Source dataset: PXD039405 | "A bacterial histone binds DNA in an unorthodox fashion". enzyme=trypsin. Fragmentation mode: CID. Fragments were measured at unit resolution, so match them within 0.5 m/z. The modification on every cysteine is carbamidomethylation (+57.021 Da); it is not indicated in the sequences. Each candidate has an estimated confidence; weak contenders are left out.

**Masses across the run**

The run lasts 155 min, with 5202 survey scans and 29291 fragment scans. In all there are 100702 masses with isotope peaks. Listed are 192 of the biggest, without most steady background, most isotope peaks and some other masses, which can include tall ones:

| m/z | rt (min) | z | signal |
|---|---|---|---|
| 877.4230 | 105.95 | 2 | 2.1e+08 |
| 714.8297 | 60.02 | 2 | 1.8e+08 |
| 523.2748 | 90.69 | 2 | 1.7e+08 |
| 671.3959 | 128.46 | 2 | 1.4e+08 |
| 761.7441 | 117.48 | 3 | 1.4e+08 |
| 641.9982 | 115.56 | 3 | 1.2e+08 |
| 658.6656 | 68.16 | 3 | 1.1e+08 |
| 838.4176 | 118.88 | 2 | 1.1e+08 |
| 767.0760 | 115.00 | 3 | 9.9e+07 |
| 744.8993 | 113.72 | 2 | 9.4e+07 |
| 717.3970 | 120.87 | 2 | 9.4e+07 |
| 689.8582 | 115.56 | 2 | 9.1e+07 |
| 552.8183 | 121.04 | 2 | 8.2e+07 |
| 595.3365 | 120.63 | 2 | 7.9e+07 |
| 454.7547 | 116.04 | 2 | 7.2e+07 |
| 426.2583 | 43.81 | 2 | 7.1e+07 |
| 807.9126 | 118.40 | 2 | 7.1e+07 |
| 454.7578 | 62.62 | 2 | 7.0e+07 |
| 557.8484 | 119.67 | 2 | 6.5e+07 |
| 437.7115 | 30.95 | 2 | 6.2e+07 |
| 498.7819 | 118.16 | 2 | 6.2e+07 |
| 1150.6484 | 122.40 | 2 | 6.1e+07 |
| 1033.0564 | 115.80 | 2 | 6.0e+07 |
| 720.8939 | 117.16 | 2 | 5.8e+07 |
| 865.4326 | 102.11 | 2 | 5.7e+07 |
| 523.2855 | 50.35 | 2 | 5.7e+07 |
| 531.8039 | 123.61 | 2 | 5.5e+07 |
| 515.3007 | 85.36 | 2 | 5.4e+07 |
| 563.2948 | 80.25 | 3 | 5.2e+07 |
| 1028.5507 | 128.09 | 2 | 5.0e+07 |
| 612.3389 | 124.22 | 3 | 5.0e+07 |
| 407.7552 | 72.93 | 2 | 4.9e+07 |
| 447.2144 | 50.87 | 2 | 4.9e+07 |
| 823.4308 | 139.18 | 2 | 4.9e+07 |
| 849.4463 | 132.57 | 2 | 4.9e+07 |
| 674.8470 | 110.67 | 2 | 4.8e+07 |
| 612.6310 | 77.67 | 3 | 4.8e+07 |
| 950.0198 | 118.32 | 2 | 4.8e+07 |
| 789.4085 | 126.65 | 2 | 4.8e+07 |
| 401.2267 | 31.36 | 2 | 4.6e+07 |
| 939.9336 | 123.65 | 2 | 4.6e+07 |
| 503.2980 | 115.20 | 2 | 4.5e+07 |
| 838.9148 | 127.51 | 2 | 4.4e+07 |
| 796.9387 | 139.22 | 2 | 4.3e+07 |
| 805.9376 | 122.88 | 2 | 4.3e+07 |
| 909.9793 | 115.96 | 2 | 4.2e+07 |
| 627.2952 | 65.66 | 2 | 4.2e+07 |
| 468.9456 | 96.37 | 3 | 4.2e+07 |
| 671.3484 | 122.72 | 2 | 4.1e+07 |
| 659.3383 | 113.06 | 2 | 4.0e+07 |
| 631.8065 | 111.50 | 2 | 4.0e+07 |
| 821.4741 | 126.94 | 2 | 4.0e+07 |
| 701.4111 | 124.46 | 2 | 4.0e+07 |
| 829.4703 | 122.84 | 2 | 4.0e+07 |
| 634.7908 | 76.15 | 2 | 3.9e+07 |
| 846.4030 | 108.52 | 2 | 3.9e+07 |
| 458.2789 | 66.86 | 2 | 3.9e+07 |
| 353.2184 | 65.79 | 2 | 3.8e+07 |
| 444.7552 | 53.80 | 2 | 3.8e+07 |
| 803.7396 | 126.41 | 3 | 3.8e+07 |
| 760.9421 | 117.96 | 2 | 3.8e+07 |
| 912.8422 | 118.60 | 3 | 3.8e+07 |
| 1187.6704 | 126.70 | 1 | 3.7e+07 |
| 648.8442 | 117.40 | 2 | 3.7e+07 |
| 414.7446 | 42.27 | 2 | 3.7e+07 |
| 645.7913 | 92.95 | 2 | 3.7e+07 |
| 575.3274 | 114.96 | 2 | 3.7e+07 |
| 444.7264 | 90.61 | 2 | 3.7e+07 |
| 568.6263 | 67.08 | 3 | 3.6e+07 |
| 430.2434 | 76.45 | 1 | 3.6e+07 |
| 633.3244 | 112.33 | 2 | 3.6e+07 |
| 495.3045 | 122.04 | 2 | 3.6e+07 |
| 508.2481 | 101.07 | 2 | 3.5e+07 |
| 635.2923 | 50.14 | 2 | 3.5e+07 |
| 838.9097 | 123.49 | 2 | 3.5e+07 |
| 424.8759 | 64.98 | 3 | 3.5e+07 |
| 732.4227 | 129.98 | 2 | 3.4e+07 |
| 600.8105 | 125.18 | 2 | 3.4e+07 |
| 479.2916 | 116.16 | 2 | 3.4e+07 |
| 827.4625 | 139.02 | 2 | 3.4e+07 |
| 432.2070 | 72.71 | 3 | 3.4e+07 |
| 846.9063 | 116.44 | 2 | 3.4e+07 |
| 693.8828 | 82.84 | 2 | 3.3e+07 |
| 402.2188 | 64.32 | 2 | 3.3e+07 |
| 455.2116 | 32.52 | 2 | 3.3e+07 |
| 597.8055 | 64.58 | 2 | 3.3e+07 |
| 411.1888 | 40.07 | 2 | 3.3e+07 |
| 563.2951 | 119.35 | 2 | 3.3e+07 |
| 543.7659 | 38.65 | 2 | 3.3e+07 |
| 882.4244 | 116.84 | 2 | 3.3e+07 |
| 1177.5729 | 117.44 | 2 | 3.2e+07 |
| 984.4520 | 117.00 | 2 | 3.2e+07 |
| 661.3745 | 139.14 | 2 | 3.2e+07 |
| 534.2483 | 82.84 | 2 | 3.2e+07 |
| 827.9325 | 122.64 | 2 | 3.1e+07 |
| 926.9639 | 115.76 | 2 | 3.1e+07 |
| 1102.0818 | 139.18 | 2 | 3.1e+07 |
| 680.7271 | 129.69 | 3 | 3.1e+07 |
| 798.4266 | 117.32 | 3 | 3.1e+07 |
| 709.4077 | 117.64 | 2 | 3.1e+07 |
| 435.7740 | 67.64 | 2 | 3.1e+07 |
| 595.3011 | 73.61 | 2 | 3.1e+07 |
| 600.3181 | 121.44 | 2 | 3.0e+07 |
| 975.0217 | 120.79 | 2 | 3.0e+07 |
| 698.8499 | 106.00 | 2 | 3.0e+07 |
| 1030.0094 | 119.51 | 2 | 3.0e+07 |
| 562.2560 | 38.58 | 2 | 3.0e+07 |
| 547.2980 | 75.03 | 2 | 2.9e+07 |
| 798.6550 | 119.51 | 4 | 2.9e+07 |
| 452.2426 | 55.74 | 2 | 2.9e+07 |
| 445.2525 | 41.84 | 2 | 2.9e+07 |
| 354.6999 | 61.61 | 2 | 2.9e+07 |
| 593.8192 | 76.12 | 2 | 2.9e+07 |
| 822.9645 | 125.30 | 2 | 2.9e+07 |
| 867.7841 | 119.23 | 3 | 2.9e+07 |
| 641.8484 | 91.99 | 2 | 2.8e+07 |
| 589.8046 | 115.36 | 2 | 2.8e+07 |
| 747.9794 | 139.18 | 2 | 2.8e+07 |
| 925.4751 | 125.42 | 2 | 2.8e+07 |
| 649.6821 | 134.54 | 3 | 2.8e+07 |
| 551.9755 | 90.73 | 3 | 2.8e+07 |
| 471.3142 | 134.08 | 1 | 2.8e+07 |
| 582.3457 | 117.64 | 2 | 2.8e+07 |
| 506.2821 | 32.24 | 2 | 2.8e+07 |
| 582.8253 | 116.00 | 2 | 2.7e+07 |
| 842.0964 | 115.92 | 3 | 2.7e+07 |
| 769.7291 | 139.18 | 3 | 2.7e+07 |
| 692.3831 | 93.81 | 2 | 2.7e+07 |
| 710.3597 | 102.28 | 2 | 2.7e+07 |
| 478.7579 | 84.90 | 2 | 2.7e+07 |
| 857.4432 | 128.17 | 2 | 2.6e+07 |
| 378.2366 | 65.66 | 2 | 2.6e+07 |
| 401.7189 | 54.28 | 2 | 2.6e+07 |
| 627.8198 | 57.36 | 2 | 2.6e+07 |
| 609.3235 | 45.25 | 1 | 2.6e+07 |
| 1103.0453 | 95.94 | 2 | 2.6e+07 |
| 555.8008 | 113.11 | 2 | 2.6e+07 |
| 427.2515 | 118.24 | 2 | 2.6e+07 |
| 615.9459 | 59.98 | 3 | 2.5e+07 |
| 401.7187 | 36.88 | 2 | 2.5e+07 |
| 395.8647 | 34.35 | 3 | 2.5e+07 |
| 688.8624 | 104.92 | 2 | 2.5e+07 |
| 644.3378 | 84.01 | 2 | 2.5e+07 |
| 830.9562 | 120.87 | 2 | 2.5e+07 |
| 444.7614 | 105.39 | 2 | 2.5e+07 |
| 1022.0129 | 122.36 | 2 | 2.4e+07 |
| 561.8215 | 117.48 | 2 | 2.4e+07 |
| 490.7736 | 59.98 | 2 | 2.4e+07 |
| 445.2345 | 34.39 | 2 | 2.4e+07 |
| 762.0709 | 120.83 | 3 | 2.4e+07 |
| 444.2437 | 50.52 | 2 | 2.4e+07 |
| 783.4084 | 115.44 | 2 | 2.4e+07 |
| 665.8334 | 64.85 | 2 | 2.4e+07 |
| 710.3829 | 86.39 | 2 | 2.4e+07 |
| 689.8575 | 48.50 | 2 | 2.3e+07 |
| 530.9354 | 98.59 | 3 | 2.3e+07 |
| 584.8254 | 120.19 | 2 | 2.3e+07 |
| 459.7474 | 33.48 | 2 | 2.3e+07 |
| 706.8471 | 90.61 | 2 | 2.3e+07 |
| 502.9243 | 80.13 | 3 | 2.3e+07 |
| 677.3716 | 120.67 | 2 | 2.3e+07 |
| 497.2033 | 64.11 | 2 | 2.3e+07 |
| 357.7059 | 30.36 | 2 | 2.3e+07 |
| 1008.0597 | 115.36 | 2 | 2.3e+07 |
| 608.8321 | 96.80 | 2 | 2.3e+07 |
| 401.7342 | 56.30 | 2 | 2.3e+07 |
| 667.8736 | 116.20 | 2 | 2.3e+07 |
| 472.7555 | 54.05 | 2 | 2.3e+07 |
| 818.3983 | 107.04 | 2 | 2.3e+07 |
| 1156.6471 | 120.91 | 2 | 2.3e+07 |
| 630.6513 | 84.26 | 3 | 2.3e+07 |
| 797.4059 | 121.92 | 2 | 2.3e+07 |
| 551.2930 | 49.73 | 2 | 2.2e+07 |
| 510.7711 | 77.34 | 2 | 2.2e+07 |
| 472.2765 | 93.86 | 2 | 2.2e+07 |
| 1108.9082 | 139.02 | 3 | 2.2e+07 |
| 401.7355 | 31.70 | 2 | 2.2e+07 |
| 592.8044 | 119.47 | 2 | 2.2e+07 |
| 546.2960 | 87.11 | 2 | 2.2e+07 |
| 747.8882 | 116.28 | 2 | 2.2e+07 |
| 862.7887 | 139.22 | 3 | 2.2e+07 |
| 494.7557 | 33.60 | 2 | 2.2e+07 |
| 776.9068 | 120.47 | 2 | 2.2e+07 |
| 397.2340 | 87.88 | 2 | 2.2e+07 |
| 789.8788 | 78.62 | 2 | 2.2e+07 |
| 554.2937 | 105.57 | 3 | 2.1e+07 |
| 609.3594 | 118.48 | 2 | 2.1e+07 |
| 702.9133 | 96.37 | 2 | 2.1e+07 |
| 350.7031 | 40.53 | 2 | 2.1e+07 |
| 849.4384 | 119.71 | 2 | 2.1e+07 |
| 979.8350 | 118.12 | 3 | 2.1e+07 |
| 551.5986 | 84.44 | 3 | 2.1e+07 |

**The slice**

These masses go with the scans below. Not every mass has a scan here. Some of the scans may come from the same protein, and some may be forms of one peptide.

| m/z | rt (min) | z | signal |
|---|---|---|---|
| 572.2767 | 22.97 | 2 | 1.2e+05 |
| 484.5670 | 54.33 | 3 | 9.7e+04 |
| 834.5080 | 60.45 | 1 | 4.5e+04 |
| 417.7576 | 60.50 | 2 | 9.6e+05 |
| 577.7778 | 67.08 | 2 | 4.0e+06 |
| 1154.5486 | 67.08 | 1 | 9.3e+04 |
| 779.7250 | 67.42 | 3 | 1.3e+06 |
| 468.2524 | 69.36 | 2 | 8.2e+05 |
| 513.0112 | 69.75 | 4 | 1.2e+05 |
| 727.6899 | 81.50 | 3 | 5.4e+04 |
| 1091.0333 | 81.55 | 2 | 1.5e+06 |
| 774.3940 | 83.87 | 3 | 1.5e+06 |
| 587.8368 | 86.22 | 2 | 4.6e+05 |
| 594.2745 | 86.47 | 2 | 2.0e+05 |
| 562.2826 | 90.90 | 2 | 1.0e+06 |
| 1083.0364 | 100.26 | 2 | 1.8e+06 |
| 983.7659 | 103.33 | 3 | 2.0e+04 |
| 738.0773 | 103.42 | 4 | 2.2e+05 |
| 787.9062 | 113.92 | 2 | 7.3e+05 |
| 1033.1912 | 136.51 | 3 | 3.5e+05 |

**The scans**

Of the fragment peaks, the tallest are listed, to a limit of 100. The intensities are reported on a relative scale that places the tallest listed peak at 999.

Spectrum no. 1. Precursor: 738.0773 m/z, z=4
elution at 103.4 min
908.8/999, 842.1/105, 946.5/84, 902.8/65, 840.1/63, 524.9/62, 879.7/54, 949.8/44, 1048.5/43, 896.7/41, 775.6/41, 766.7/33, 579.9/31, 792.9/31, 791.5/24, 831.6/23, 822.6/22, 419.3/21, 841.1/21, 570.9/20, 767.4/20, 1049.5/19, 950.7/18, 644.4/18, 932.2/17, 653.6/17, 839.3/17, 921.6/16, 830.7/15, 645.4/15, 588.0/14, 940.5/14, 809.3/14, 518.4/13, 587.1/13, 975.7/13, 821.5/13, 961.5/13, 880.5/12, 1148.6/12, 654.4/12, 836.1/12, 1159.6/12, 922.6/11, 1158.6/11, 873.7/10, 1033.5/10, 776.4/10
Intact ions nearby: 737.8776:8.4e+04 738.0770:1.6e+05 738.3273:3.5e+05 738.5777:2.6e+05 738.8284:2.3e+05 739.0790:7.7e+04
Fragment annotation: y9 = 1048.5, y9(2+) = 524.9, y13(2+) = 775.6, y14(2+) = 840.1, y15(2+) = 896.7, y20(3+) = 792.9, y21(3+) = 842.1, y22(3+) = 879.7, y23(3+) = 908.8, y24(3+) = 946.5, b10(2+) = 579.9, b14(2+) = 822.6, y9 M+1 = 1049.5
ID: ILSLFCHESALEQDEEPAAEEEHHE (very strong)
From: Uncharacterized protein (Bd0622, Q6MQ61)

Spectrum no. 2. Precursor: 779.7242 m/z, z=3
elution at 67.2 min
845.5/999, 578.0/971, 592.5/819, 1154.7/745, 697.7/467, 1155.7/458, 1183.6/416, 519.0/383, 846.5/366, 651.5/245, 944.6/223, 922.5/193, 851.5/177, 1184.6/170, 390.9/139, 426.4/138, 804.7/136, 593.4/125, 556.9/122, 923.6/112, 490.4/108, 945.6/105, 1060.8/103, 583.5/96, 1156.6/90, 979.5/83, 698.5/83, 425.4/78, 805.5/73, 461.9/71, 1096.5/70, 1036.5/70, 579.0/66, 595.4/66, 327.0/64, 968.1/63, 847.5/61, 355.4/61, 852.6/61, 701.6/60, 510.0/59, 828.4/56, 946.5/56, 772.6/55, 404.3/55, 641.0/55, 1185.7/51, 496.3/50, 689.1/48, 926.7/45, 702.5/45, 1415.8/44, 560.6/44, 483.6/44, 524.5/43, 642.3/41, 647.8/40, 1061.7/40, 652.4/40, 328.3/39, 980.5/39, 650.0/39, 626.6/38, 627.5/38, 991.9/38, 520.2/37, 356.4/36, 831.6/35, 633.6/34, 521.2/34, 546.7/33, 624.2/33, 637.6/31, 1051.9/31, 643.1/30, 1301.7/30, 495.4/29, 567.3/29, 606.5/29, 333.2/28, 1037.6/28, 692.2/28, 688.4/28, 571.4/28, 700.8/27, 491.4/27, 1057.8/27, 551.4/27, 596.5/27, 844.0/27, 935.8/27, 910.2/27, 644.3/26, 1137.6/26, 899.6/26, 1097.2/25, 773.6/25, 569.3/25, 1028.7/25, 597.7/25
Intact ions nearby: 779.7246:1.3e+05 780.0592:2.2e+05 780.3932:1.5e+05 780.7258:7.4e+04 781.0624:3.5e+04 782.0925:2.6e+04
Fragment annotation: y4 = 404.3, y8 = 845.5, y9 = 944.6, y11 = 1154.7, y11(2+) = 578.0, y12 = 1301.7, y12(2+) = 651.5, y14 = 1415.8, b6 = 524.5, b7 = 595.4, b10(2+) = 390.9, b11 = 851.5, b11(2+) = 426.4, b12 = 922.5, b13 = 979.5, b13(2+) = 490.4, b14 = 1036.5, b14(2+) = 519.0, b15 = 1183.6, b15(2+) = 592.5, b16(2+) = 641.0, b17(2+) = 697.7, b19(2+) = 804.7, b24(2+) = 1060.8, y8-NH3 = 828.4, y11-NH3 = 1137.6, b15-H2O(2+) = 583.5, b7 M+1 = 596.5, y8 M+1 = 846.5, b11 M+1 = 852.6, b12 M+1 = 923.6, y9 M+1 = 945.6, b13 M+1 = 980.5, b14 M+1 = 1037.6, y11 M+1 = 1155.7, b15 M+1 = 1184.6
ID: RGAAPAAGGAAAGGM(ox)PLVDPNDSVAK (very strong)
From: High-potential iron-sulfur protein (Bd1802, Q6MM43)

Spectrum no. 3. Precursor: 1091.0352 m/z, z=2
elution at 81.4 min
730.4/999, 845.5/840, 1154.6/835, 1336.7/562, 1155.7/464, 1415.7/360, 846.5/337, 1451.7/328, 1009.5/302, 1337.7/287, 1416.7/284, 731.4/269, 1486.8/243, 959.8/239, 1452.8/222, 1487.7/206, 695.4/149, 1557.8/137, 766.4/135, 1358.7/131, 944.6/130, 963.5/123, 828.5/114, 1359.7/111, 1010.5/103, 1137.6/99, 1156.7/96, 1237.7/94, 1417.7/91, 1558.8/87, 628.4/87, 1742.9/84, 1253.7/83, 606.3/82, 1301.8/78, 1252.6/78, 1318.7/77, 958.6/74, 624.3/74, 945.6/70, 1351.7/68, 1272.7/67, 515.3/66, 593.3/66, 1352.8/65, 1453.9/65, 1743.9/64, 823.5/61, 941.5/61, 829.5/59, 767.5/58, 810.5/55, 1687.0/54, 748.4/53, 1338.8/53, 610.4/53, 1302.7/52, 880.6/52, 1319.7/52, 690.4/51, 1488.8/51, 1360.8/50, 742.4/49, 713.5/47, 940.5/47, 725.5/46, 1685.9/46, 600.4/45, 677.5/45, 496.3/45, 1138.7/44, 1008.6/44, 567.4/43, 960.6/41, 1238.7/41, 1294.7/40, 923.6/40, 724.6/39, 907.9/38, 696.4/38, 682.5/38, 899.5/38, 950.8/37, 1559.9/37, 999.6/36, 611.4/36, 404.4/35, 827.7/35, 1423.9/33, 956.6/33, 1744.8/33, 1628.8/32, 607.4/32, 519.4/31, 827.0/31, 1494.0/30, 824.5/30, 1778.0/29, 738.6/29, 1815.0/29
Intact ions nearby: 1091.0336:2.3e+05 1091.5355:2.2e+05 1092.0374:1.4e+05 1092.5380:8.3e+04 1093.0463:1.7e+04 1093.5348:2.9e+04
Against scan 2, this peptide measures about 156.09 Da lighter. Shared peaks include scan 2's y4, y8, y9, y11, y12 and y14. Shifted by that mass: that scan's b11 to 695.4 (b10 here), b12 to 766.4 (b11 here), b13 to 823.5 (b12 here), b14 to 880.6 (b13 here).
Fragment annotation: y4 = 404.4, y5 = 519.4, y7 = 730.4, y8 = 845.5, y9 = 944.6, y11 = 1154.6, y12 = 1301.8, y13 = 1358.7, y14 = 1415.7, y15 = 1486.8, y16 = 1557.8, y17 = 1628.8, y18 = 1685.9, y19 = 1742.9, b7 = 496.3, b9 = 624.3, b10 = 695.4, b11 = 766.4, b12 = 823.5, b13 = 880.6, b16 = 1237.7, b17 = 1336.7, b18 = 1451.7, y8-NH3 = 828.5, y11-NH3 = 1137.6, b9-H2O = 606.3, b10-H2O = 677.5, b11-H2O = 748.4, b14-H2O = 1009.5, b17-H2O = 1318.7, b9-H2O M+1 = 607.4, b10 M+1 = 696.4, y7 M+1 = 731.4, b11 M+1 = 767.5, b12 M+1 = 824.5, y8-NH3 M+1 = 829.5, y8 M+1 = 846.5, y9 M+1 = 945.6, b14-H2O M+1 = 1010.5, y11-NH3 M+1 = 1138.7, y11 M+1 = 1155.7, b16 M+1 = 1238.7, y12 M+1 = 1302.7, b17-H2O M+1 = 1319.7, b17 M+1 = 1337.7, y13 M+1 = 1359.7, y14 M+1 = 1416.7, b18 M+1 = 1452.8, y15 M+1 = 1487.7, y16 M+1 = 1558.8, y18 M+1 = 1687.0, y19 M+1 = 1743.9
ID: GAAPAAGGAAAGGM(ox)PLVDPNDSVAK (very strong)
From: High-potential iron-sulfur protein (Bd1802, Q6MM43)

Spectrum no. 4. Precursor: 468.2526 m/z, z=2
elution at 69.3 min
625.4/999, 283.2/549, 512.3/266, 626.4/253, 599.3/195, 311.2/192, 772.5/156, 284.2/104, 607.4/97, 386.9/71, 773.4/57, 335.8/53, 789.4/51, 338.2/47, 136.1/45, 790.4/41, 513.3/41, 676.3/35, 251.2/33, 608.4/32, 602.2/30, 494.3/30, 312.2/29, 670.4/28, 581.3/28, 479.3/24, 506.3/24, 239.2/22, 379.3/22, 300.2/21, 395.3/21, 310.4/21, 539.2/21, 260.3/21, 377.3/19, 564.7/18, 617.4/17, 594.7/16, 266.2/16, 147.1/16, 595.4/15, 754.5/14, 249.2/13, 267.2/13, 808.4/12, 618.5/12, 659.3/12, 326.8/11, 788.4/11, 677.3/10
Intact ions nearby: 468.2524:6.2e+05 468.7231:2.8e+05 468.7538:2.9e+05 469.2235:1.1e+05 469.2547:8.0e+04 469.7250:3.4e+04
Fragment annotation: y2 = 260.3, y4 = 512.3, y5 = 625.4, y6 = 772.5, y6(2+) = 386.9, b2 = 311.2, b4 = 539.2, b5 = 676.3, b6 = 789.4, y3-H2O = 379.3, y4-H2O = 494.3, y5-H2O = 607.4, a2 = 283.2, y4 M+1 = 513.3, y5 M+1 = 626.4, b5 M+1 = 677.3, y6 M+1 = 773.4
ID: YFIDHLK (very strong)
From: Putative flavoprotein (Bd1997, Q6MLL1)

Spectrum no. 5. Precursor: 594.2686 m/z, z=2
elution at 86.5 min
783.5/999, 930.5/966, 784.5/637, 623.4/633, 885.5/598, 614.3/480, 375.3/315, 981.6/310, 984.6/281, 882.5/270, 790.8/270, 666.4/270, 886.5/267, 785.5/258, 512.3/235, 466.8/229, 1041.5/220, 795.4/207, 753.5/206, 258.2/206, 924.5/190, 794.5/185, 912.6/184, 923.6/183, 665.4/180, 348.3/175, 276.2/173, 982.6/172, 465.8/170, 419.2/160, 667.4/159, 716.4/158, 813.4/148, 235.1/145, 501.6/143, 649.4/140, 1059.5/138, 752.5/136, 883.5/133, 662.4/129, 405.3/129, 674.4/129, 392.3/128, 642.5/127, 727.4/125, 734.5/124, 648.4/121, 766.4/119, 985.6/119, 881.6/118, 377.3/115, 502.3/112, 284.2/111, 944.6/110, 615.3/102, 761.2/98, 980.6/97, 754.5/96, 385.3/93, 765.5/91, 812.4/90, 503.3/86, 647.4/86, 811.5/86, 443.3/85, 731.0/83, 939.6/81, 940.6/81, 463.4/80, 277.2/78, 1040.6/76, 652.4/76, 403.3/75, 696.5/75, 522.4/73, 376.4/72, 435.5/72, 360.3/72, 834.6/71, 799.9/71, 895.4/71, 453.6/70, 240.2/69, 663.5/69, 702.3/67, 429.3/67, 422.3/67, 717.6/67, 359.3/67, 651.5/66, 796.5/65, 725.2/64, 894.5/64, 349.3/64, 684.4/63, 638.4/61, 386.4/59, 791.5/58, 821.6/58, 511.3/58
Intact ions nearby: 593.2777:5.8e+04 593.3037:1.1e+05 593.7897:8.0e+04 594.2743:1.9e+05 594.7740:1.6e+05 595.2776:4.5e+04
Fragment annotation: y2 = 276.2, y3 = 375.3, y4 = 522.4, y5 = 623.4, y6 = 783.5, y6(2+) = 392.3, y7 = 930.5, y7(2+) = 465.8, y8 = 1059.5, b3 = 258.2, b4 = 405.3, b6 = 666.4, b7 = 813.4, b8 = 912.6, b9 = 1041.5, y6-NH3 = 766.4, b3-H2O = 240.2, b7-H2O = 795.4, b8-H2O = 894.5, a4 = 377.3, a6 = 638.4, y3 M+1 = 376.4, y6 M+1 = 784.5, b7-H2O M+1 = 796.5
ID: GAEFCTFVEK (strong)
From: Uncharacterized protein (Bd0622, Q6MQ61)

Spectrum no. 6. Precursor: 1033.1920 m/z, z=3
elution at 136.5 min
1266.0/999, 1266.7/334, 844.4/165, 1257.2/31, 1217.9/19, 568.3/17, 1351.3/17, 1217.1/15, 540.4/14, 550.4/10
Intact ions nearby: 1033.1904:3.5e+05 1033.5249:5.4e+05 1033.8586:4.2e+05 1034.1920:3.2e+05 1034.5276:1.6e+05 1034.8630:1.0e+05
Fragment annotation: nothing assigned
ID: not identified

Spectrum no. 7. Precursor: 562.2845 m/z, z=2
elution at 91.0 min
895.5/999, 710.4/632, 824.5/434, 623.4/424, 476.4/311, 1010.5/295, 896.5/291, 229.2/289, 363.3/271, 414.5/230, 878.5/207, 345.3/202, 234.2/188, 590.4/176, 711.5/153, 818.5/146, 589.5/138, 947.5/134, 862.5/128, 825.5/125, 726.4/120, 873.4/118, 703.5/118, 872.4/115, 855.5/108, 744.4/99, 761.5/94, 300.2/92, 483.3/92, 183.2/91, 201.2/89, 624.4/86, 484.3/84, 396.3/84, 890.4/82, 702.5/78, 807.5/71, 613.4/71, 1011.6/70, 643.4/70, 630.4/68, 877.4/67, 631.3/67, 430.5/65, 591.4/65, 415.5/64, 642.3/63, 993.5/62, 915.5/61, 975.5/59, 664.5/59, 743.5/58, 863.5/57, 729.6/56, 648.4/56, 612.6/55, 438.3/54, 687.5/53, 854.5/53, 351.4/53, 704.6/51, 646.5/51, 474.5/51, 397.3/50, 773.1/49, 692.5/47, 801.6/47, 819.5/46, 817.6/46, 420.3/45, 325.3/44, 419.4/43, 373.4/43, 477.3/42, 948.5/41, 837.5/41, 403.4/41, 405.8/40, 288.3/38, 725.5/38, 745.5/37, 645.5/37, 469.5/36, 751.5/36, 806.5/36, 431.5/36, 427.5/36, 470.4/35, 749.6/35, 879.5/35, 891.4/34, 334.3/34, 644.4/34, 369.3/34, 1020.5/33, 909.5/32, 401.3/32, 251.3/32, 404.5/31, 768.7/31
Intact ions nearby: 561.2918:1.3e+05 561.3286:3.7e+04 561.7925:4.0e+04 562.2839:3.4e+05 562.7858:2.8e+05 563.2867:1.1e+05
Fragment annotation: y2 = 234.2, y3 = 363.3, y4 = 476.4, y5 = 623.4, y6 = 710.4, y7 = 824.5, y8 = 895.5, y9 = 1010.5, b2 = 229.2, b3 = 300.2, b6 = 648.4, b7 = 761.5, b8 = 890.4, y3-H2O = 345.3, y6-H2O = 692.5, y7-H2O = 806.5, y8-NH3 = 878.5, y9-NH3 = 993.5, b4-H2O = 396.3, b5-H2O = 483.3, b6-H2O = 630.4, b7-H2O = 743.5, b7-NH3 = 744.4, b8-H2O = 872.4, b8-NH3 = 873.4, a2 = 201.2, a8 = 862.5, y4 M+1 = 477.3, y5 M+1 = 624.4, y6 M+1 = 711.5, b7-NH3 M+1 = 745.5, y7 M+1 = 825.5, y8-NH3 M+1 = 879.5, b8 M+1 = 891.4, y8 M+1 = 896.5, y9 M+1 = 1011.6
ID: LDANSFIESK (very strong)
From: Putative flavoprotein (Bd1997, Q6MLL1)

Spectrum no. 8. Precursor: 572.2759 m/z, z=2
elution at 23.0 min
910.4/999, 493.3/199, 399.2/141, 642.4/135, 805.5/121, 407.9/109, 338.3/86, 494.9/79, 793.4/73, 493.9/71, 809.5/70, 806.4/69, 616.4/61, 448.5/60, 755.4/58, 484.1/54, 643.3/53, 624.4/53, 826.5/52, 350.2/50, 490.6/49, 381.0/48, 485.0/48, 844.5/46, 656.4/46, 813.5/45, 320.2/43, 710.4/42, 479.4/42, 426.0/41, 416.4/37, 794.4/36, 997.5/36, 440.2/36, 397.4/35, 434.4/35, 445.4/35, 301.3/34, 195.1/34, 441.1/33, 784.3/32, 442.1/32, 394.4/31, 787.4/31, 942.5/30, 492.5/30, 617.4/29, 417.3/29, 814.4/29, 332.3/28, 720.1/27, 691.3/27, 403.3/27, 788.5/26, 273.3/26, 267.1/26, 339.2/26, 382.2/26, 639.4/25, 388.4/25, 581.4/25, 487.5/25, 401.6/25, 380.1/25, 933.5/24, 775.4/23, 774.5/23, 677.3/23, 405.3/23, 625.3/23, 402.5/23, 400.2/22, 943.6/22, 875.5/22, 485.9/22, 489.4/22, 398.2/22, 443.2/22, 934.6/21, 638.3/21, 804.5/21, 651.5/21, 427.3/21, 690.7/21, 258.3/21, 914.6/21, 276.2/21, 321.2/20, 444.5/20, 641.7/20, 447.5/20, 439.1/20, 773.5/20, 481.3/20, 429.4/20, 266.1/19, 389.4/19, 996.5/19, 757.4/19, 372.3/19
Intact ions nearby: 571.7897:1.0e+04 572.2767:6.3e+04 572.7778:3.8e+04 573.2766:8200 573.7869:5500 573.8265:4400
Fragment annotation: nothing assigned
ID: unknown

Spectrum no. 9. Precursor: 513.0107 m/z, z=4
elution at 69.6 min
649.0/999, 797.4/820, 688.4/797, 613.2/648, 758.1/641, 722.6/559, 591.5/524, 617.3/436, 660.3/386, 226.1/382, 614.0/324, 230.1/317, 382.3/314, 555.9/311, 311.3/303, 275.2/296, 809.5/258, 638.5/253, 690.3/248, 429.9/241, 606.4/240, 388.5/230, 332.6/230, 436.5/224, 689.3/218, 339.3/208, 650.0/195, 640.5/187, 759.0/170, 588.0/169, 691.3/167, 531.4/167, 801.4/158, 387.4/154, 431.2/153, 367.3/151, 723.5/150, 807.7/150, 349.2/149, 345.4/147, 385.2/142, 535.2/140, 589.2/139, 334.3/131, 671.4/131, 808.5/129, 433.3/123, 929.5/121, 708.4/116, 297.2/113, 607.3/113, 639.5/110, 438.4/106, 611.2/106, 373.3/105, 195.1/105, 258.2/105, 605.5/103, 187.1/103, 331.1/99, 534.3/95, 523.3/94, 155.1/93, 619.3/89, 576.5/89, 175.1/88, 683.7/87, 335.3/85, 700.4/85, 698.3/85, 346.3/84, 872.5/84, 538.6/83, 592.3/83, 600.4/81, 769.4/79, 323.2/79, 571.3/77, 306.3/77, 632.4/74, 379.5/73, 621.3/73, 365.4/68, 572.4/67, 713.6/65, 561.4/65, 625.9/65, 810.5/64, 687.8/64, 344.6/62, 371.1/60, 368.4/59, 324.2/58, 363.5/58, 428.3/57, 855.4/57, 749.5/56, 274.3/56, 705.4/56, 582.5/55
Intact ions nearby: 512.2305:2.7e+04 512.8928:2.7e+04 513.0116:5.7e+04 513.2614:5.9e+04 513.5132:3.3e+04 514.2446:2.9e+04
Fragment annotation: y1 = 175.1, y9(2+) = 555.9, y10(2+) = 591.5, y11(2+) = 649.0, y12(2+) = 722.6, y13(2+) = 758.1, y14(2+) = 807.7, b2 = 195.1, b3 = 323.2, b5 = 535.2, b6 = 606.4, y5-H2O = 571.3, b6 M+1 = 607.3
ID: GHQLVAFDADHIRPTTDR (very strong)
From: Uncharacterized protein (Bd0622, Q6MQ61)

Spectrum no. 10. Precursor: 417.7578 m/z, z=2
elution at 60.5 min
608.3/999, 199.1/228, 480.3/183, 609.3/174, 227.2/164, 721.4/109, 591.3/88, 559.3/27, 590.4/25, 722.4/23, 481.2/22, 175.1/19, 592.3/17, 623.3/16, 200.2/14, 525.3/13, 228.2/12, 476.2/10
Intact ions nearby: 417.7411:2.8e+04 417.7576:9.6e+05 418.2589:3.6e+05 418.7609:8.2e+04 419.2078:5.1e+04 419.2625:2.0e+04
Fragment annotation: y4 = 480.3, y5 = 608.3, y6 = 721.4, b2 = 227.2, b5 = 525.3, y5-H2O = 590.4, y5-NH3 = 591.3, a2 = 199.1, y4 M+1 = 481.2, y5-NH3 M+1 = 592.3, y5 M+1 = 609.3, y6 M+1 = 722.4
ID: IIQGIYK (very strong)
From: Putative flavoprotein (Bd1997, Q6MLL1)

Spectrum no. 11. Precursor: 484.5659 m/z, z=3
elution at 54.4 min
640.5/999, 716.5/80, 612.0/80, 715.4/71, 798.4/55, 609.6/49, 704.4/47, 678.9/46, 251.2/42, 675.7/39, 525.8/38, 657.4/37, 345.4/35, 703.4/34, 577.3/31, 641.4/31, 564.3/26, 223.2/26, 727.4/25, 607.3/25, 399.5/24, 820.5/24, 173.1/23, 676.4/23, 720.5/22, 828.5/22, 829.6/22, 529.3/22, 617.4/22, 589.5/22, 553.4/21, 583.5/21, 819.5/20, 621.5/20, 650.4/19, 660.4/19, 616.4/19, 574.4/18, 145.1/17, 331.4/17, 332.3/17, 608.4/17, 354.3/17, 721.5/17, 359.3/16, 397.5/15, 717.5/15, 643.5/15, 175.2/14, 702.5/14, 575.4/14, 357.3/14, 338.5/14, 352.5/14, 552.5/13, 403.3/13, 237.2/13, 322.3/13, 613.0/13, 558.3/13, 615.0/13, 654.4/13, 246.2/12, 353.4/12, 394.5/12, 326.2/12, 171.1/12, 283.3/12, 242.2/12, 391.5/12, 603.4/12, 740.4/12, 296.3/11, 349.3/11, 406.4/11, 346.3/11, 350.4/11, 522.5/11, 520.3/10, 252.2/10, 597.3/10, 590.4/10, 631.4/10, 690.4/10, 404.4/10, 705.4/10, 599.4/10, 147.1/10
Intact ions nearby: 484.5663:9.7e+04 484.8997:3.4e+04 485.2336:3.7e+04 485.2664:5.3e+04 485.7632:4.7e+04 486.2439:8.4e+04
Fragment annotation: y9(2+) = 525.8, y10(2+) = 583.5, y11(2+) = 612.0, y12(2+) = 640.5, b2 = 173.1
ID: TAGGDYVGDRDLGR (strong)
From: Maltoporin (lamB, Q6MNL8)

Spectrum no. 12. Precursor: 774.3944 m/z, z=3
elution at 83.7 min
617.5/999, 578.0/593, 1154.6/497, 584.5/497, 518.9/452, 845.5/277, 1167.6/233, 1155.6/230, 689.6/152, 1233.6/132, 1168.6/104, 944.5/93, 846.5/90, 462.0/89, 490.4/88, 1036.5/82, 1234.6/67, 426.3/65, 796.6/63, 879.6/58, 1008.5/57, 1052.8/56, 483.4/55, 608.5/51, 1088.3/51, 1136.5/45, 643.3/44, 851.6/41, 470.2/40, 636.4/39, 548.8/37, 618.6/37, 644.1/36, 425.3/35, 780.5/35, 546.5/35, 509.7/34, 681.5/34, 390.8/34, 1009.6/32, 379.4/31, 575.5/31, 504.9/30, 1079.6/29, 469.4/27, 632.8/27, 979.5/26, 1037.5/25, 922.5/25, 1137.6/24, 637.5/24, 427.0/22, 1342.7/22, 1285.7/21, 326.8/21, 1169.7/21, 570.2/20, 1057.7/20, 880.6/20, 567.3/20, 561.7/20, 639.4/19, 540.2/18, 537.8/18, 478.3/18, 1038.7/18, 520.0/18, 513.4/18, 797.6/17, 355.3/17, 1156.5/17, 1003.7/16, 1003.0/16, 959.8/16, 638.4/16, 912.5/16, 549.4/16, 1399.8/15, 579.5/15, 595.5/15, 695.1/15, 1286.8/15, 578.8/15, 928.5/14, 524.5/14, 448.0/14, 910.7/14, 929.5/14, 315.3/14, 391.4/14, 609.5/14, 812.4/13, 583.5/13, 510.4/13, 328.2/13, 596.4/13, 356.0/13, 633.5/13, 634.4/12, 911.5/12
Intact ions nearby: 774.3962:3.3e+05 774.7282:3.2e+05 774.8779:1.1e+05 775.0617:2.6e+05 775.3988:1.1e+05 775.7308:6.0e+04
Compared with scan 2, this peptide measures about 15.99 Da lighter. The peaks in common include that scan's b13, b13(2+), b14, b14(2+), y8, y9, y11 and y11(2+). Shifted by that mass, divided by the ion's charge: scan 2's b15 to 1167.6, b15(2+) to 584.5, b16(2+) to 632.8, b17(2+) to 689.6, b19(2+) to 796.6.
Fragment annotation: y8 = 845.5, y9 = 944.5, y10 = 1057.7, y11 = 1154.6, y11(2+) = 578.0, y12 = 1285.7, y13 = 1342.7, b8(2+) = 326.8, b10 = 780.5, b10(2+) = 390.8, b11 = 851.6, b11(2+) = 426.3, b12 = 922.5, b12(2+) = 462.0, b13 = 979.5, b13(2+) = 490.4, b14 = 1036.5, b14(2+) = 518.9, b15 = 1167.6, b15(2+) = 584.5, b16(2+) = 632.8, b17(2+) = 689.6, b19(2+) = 796.6, y11-H2O = 1136.5, a5 = 425.3, y8 M+1 = 846.5, b14 M+1 = 1037.5, y11 M+1 = 1155.6, b15 M+1 = 1168.6, y12 M+1 = 1286.8
ID: RGAAPAAGGAAAGGMPLVDPNDSVAK (very strong)
From: High-potential iron-sulfur protein (Bd1802, Q6MM43)

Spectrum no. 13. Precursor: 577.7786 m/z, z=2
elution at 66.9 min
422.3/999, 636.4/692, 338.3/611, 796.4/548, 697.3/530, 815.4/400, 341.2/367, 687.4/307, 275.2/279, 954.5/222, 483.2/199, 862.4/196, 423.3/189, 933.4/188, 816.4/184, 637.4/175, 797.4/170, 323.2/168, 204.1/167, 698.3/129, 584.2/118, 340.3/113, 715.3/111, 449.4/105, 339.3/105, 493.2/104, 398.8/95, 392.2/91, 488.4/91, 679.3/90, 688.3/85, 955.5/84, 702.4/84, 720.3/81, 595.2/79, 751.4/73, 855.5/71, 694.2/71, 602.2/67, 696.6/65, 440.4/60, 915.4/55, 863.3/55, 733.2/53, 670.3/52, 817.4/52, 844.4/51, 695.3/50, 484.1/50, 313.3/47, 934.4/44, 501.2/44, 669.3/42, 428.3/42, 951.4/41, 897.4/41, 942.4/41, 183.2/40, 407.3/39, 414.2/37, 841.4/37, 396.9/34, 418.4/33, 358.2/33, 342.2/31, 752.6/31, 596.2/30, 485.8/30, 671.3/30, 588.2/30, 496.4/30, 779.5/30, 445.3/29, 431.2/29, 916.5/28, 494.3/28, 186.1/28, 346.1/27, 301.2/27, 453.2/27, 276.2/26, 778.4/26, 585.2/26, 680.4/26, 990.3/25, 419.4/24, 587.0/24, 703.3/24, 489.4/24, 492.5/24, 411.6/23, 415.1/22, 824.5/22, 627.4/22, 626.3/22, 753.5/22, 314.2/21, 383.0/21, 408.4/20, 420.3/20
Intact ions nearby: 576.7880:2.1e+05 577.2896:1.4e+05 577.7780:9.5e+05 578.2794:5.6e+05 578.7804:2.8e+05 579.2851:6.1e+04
Fragment annotation: y2 = 204.1, y3 = 275.2, y4 = 422.3, y6 = 636.4, y7 = 796.4, y7(2+) = 398.8, y8 = 897.4, y8(2+) = 449.4, y9 = 954.5, b9 = 951.4, y2-H2O = 186.1, y7-H2O = 778.4, b4-H2O = 341.2, b5-H2O = 501.2, b6-H2O = 602.2, b7-H2O = 715.3, b8-H2O = 862.4, b9-H2O = 933.4, y4 M+1 = 423.3, y6 M+1 = 637.4, y7 M+1 = 797.4, b8-H2O M+1 = 863.3, b9-H2O M+1 = 934.4, y9 M+1 = 955.5
ID: EAGTCTIFAGK (very strong)
From: High-potential iron-sulfur protein (Bd1802, Q6MM43)

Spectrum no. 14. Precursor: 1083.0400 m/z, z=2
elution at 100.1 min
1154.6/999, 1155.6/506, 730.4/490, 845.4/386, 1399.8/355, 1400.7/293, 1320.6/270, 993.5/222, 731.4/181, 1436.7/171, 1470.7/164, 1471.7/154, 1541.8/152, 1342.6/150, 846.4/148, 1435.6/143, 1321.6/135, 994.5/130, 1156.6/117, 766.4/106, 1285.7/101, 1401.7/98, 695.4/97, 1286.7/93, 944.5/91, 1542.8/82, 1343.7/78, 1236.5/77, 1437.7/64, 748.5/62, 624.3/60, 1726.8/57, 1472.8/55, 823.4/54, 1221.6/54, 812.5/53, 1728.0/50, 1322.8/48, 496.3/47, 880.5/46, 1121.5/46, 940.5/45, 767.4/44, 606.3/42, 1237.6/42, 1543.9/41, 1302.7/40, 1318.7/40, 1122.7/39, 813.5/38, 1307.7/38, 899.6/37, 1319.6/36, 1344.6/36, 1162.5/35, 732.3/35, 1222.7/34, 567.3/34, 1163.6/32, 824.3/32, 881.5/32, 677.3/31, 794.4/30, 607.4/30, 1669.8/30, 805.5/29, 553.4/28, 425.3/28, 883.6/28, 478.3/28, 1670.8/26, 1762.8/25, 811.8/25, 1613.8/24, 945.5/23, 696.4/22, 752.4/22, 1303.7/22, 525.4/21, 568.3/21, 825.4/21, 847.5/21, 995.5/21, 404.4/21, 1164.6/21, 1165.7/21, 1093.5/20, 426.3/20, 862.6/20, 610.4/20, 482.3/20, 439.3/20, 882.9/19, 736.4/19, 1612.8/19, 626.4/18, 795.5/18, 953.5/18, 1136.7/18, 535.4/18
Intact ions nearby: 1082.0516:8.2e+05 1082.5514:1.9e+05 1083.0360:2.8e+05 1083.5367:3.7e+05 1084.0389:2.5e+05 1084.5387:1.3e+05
Against scan 3, the neutral mass is about 15.99 Da lighter. Shared peaks include that scan's b11, b12, b13, y4, y7, y8, y9 and y11. Shifted by that mass: that scan's b16 to 1221.6, b17 to 1320.6, b18 to 1435.6, y12 to 1285.7, y13 to 1342.6.
Fragment annotation: y4 = 404.4, y7 = 730.4, y8 = 845.4, y9 = 944.5, y11 = 1154.6, y12 = 1285.7, y13 = 1342.6, y14 = 1399.8, y15 = 1470.7, y16 = 1541.8, y17 = 1612.8, y18 = 1669.8, y19 = 1726.8, y20(2+) = 899.6, b6 = 439.3, b7 = 496.3, b8 = 553.4, b9 = 624.3, b10 = 695.4, b11 = 766.4, b12 = 823.4, b13 = 880.5, b16 = 1221.6, b17 = 1320.6, b18 = 1435.6, b7-H2O = 478.3, b9-H2O = 606.3, b11-H2O = 748.5, b12-H2O = 805.5, b14-H2O = 993.5, b17-H2O = 1302.7, b10 M+1 = 696.4, y7 M+1 = 731.4, b11 M+1 = 767.4, b12 M+1 = 824.3, y8 M+1 = 846.4, b13 M+1 = 881.5, y9 M+1 = 945.5, b14-H2O M+1 = 994.5, y11 M+1 = 1155.6, b16 M+1 = 1222.7, y12 M+1 = 1286.7, b17-H2O M+1 = 1303.7, b17 M+1 = 1321.6, y13 M+1 = 1343.7, y14 M+1 = 1400.7, y15 M+1 = 1471.7, y16 M+1 = 1542.8, y18 M+1 = 1670.8, y19 M+1 = 1728.0
ID: GAAPAAGGAAAGGMPLVDPNDSVAK (very strong)
From: High-potential iron-sulfur protein (Bd1802, Q6MM43)

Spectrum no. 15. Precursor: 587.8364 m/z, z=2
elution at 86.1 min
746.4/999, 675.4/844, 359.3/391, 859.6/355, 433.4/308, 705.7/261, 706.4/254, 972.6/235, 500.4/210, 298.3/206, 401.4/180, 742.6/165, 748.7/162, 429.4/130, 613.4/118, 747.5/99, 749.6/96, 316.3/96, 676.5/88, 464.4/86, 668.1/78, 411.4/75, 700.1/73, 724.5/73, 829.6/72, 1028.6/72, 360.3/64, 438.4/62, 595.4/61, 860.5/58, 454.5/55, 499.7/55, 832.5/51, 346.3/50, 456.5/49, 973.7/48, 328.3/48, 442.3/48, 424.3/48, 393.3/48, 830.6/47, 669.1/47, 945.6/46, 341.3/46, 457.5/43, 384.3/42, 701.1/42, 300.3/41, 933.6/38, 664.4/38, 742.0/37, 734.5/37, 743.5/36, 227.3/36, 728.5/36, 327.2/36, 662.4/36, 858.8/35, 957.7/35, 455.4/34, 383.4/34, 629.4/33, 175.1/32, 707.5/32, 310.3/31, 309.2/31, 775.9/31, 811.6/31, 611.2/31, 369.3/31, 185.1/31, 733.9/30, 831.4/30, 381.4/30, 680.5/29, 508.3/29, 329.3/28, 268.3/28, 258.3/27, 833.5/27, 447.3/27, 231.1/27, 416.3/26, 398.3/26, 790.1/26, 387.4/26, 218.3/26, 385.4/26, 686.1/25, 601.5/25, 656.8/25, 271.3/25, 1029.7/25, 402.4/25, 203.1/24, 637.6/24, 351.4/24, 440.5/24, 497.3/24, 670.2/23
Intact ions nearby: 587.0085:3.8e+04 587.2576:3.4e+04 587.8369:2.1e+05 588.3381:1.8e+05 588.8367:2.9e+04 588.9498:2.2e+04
Fragment annotation: y2 = 218.3, y3 = 346.3, y4 = 433.4, y6 = 675.4, y7 = 746.4, y8 = 859.6, y9 = 972.6, b2 = 203.1, b3 = 316.3, b4 = 429.4, b5 = 500.4, b6 = 613.4, b7 = 742.6, b8 = 829.6, b9 = 957.7, b10 = 1028.6, y3-H2O = 328.3, y4-NH3 = 416.3, b2-H2O = 185.1, b3-H2O = 298.3, b4-H2O = 411.4, b7-H2O = 724.5, b8-H2O = 811.6, a2 = 175.1, a4 = 401.4, y6 M+1 = 676.5, b7 M+1 = 743.5, y7 M+1 = 747.5, b8 M+1 = 830.6, y8 M+1 = 860.5, y9 M+1 = 973.7, b10 M+1 = 1029.7
ID: TTLLAIESQAK (very strong)
From: Uncharacterized protein (Bd0622, Q6MQ61)

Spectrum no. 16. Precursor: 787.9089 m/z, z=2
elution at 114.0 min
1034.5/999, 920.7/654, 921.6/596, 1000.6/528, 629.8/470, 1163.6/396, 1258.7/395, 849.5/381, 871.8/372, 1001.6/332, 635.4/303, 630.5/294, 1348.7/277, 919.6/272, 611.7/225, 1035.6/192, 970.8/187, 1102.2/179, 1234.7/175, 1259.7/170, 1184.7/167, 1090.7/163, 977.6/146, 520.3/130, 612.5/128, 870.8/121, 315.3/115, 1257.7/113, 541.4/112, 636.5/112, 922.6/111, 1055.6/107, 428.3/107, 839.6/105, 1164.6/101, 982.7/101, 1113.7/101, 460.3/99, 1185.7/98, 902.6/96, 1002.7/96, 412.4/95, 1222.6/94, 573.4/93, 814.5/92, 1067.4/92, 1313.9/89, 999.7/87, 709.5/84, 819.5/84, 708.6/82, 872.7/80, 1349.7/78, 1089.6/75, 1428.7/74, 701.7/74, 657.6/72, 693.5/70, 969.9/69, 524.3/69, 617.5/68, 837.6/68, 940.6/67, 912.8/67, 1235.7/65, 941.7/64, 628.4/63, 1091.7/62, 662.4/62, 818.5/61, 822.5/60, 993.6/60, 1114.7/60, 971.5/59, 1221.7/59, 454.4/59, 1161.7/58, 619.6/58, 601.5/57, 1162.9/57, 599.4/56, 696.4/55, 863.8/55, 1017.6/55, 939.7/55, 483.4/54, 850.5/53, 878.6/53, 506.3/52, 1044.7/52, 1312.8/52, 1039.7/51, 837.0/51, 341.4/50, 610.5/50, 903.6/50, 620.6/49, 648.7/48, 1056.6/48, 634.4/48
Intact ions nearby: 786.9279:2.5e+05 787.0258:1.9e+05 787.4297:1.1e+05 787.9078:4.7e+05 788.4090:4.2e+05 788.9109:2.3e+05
Fragment annotation: y4 = 520.3, y5 = 635.4, y7 = 849.5, y8 = 977.6, y9 = 1034.5, y10 = 1163.6, y11 = 1234.7, y12 = 1348.7, b3 = 341.4, b4 = 412.4, b5 = 541.4, b8 = 839.6, b9 = 940.6, b10 = 1055.6, b11 = 1184.7, b13 = 1428.7, y9-NH3 = 1017.6, b5-NH3 = 524.3, b7-NH3 = 709.5, b8-NH3 = 822.5, y5 M+1 = 636.5, y7 M+1 = 850.5, y9 M+1 = 1035.6, b10 M+1 = 1056.6, y10 M+1 = 1164.6, b11 M+1 = 1185.7, y11 M+1 = 1235.7, y12 M+1 = 1349.7
ID: IINAEGQLTDELMK (very strong)
From: Putative flavoprotein (Bd1997, Q6MLL1)

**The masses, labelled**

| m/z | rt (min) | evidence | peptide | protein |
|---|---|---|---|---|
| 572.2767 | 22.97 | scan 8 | unlabelled | - |
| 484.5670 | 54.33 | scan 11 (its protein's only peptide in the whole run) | TAGGDYVGDRDLGR | lamB (rests on one peptide) |
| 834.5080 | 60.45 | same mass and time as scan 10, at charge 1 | IIQGIYK | Putative flavoprotein (Q6MLL1) |
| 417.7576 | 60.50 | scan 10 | IIQGIYK | Putative flavoprotein (Q6MLL1) |
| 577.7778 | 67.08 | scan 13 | EAGTCTIFAGK | High-potential iron-sulfur protein (Q6MM43) |
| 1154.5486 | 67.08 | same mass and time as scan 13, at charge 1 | EAGTCTIFAGK | High-potential iron-sulfur protein (Q6MM43) |
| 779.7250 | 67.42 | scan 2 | RGAAPAAGGAAAGGM(ox)PLVDPNDSVAK | High-potential iron-sulfur protein (Q6MM43) |
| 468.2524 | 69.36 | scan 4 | YFIDHLK | Putative flavoprotein (Q6MLL1) |
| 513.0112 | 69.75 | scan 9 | GHQLVAFDADHIRPTTDR | Uncharacterized protein (Q6MQ61) |
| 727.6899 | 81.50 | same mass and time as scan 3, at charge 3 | GAAPAAGGAAAGGM(ox)PLVDPNDSVAK | High-potential iron-sulfur protein (Q6MM43) |
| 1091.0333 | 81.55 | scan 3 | GAAPAAGGAAAGGM(ox)PLVDPNDSVAK | High-potential iron-sulfur protein (Q6MM43) |
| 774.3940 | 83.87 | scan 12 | RGAAPAAGGAAAGGMPLVDPNDSVAK | High-potential iron-sulfur protein (Q6MM43) |
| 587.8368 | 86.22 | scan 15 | TTLLAIESQAK | Uncharacterized protein (Q6MQ61) |
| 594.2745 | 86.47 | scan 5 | GAEFCTFVEK | Uncharacterized protein (Q6MQ61) |
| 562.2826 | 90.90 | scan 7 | LDANSFIESK | Putative flavoprotein (Q6MLL1) |
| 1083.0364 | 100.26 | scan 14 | GAAPAAGGAAAGGMPLVDPNDSVAK | High-potential iron-sulfur protein (Q6MM43) |
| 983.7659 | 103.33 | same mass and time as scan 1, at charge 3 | ILSLFCHESALEQDEEPAAEEEHHE | Uncharacterized protein (Q6MQ61) |
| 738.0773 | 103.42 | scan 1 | ILSLFCHESALEQDEEPAAEEEHHE | Uncharacterized protein (Q6MQ61) |
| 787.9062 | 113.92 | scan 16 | IINAEGQLTDELMK | Putative flavoprotein (Q6MLL1) |
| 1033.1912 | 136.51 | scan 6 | unlabelled | - |

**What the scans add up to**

- Scans 1, 5, 9 and 15: 4 peptides of Uncharacterized protein (Bd0622, Q6MQ61). These scans cover residues 10-27, 63-72, 143-153 and 175-199 of its 199 residues.
- Scans 2, 3, 12, 13 and 14: 3 peptides of High-potential iron-sulfur protein (Bd1802, Q6MM43). These scans cover residues 38-63 and 98-108 of its 123 residues.
- Scans 4, 7, 10 and 16: 4 peptides of Putative flavoprotein (Bd1997, Q6MLL1). These scans cover residues 21-27, 88-94, 146-159 and 181-190 of its 193 residues.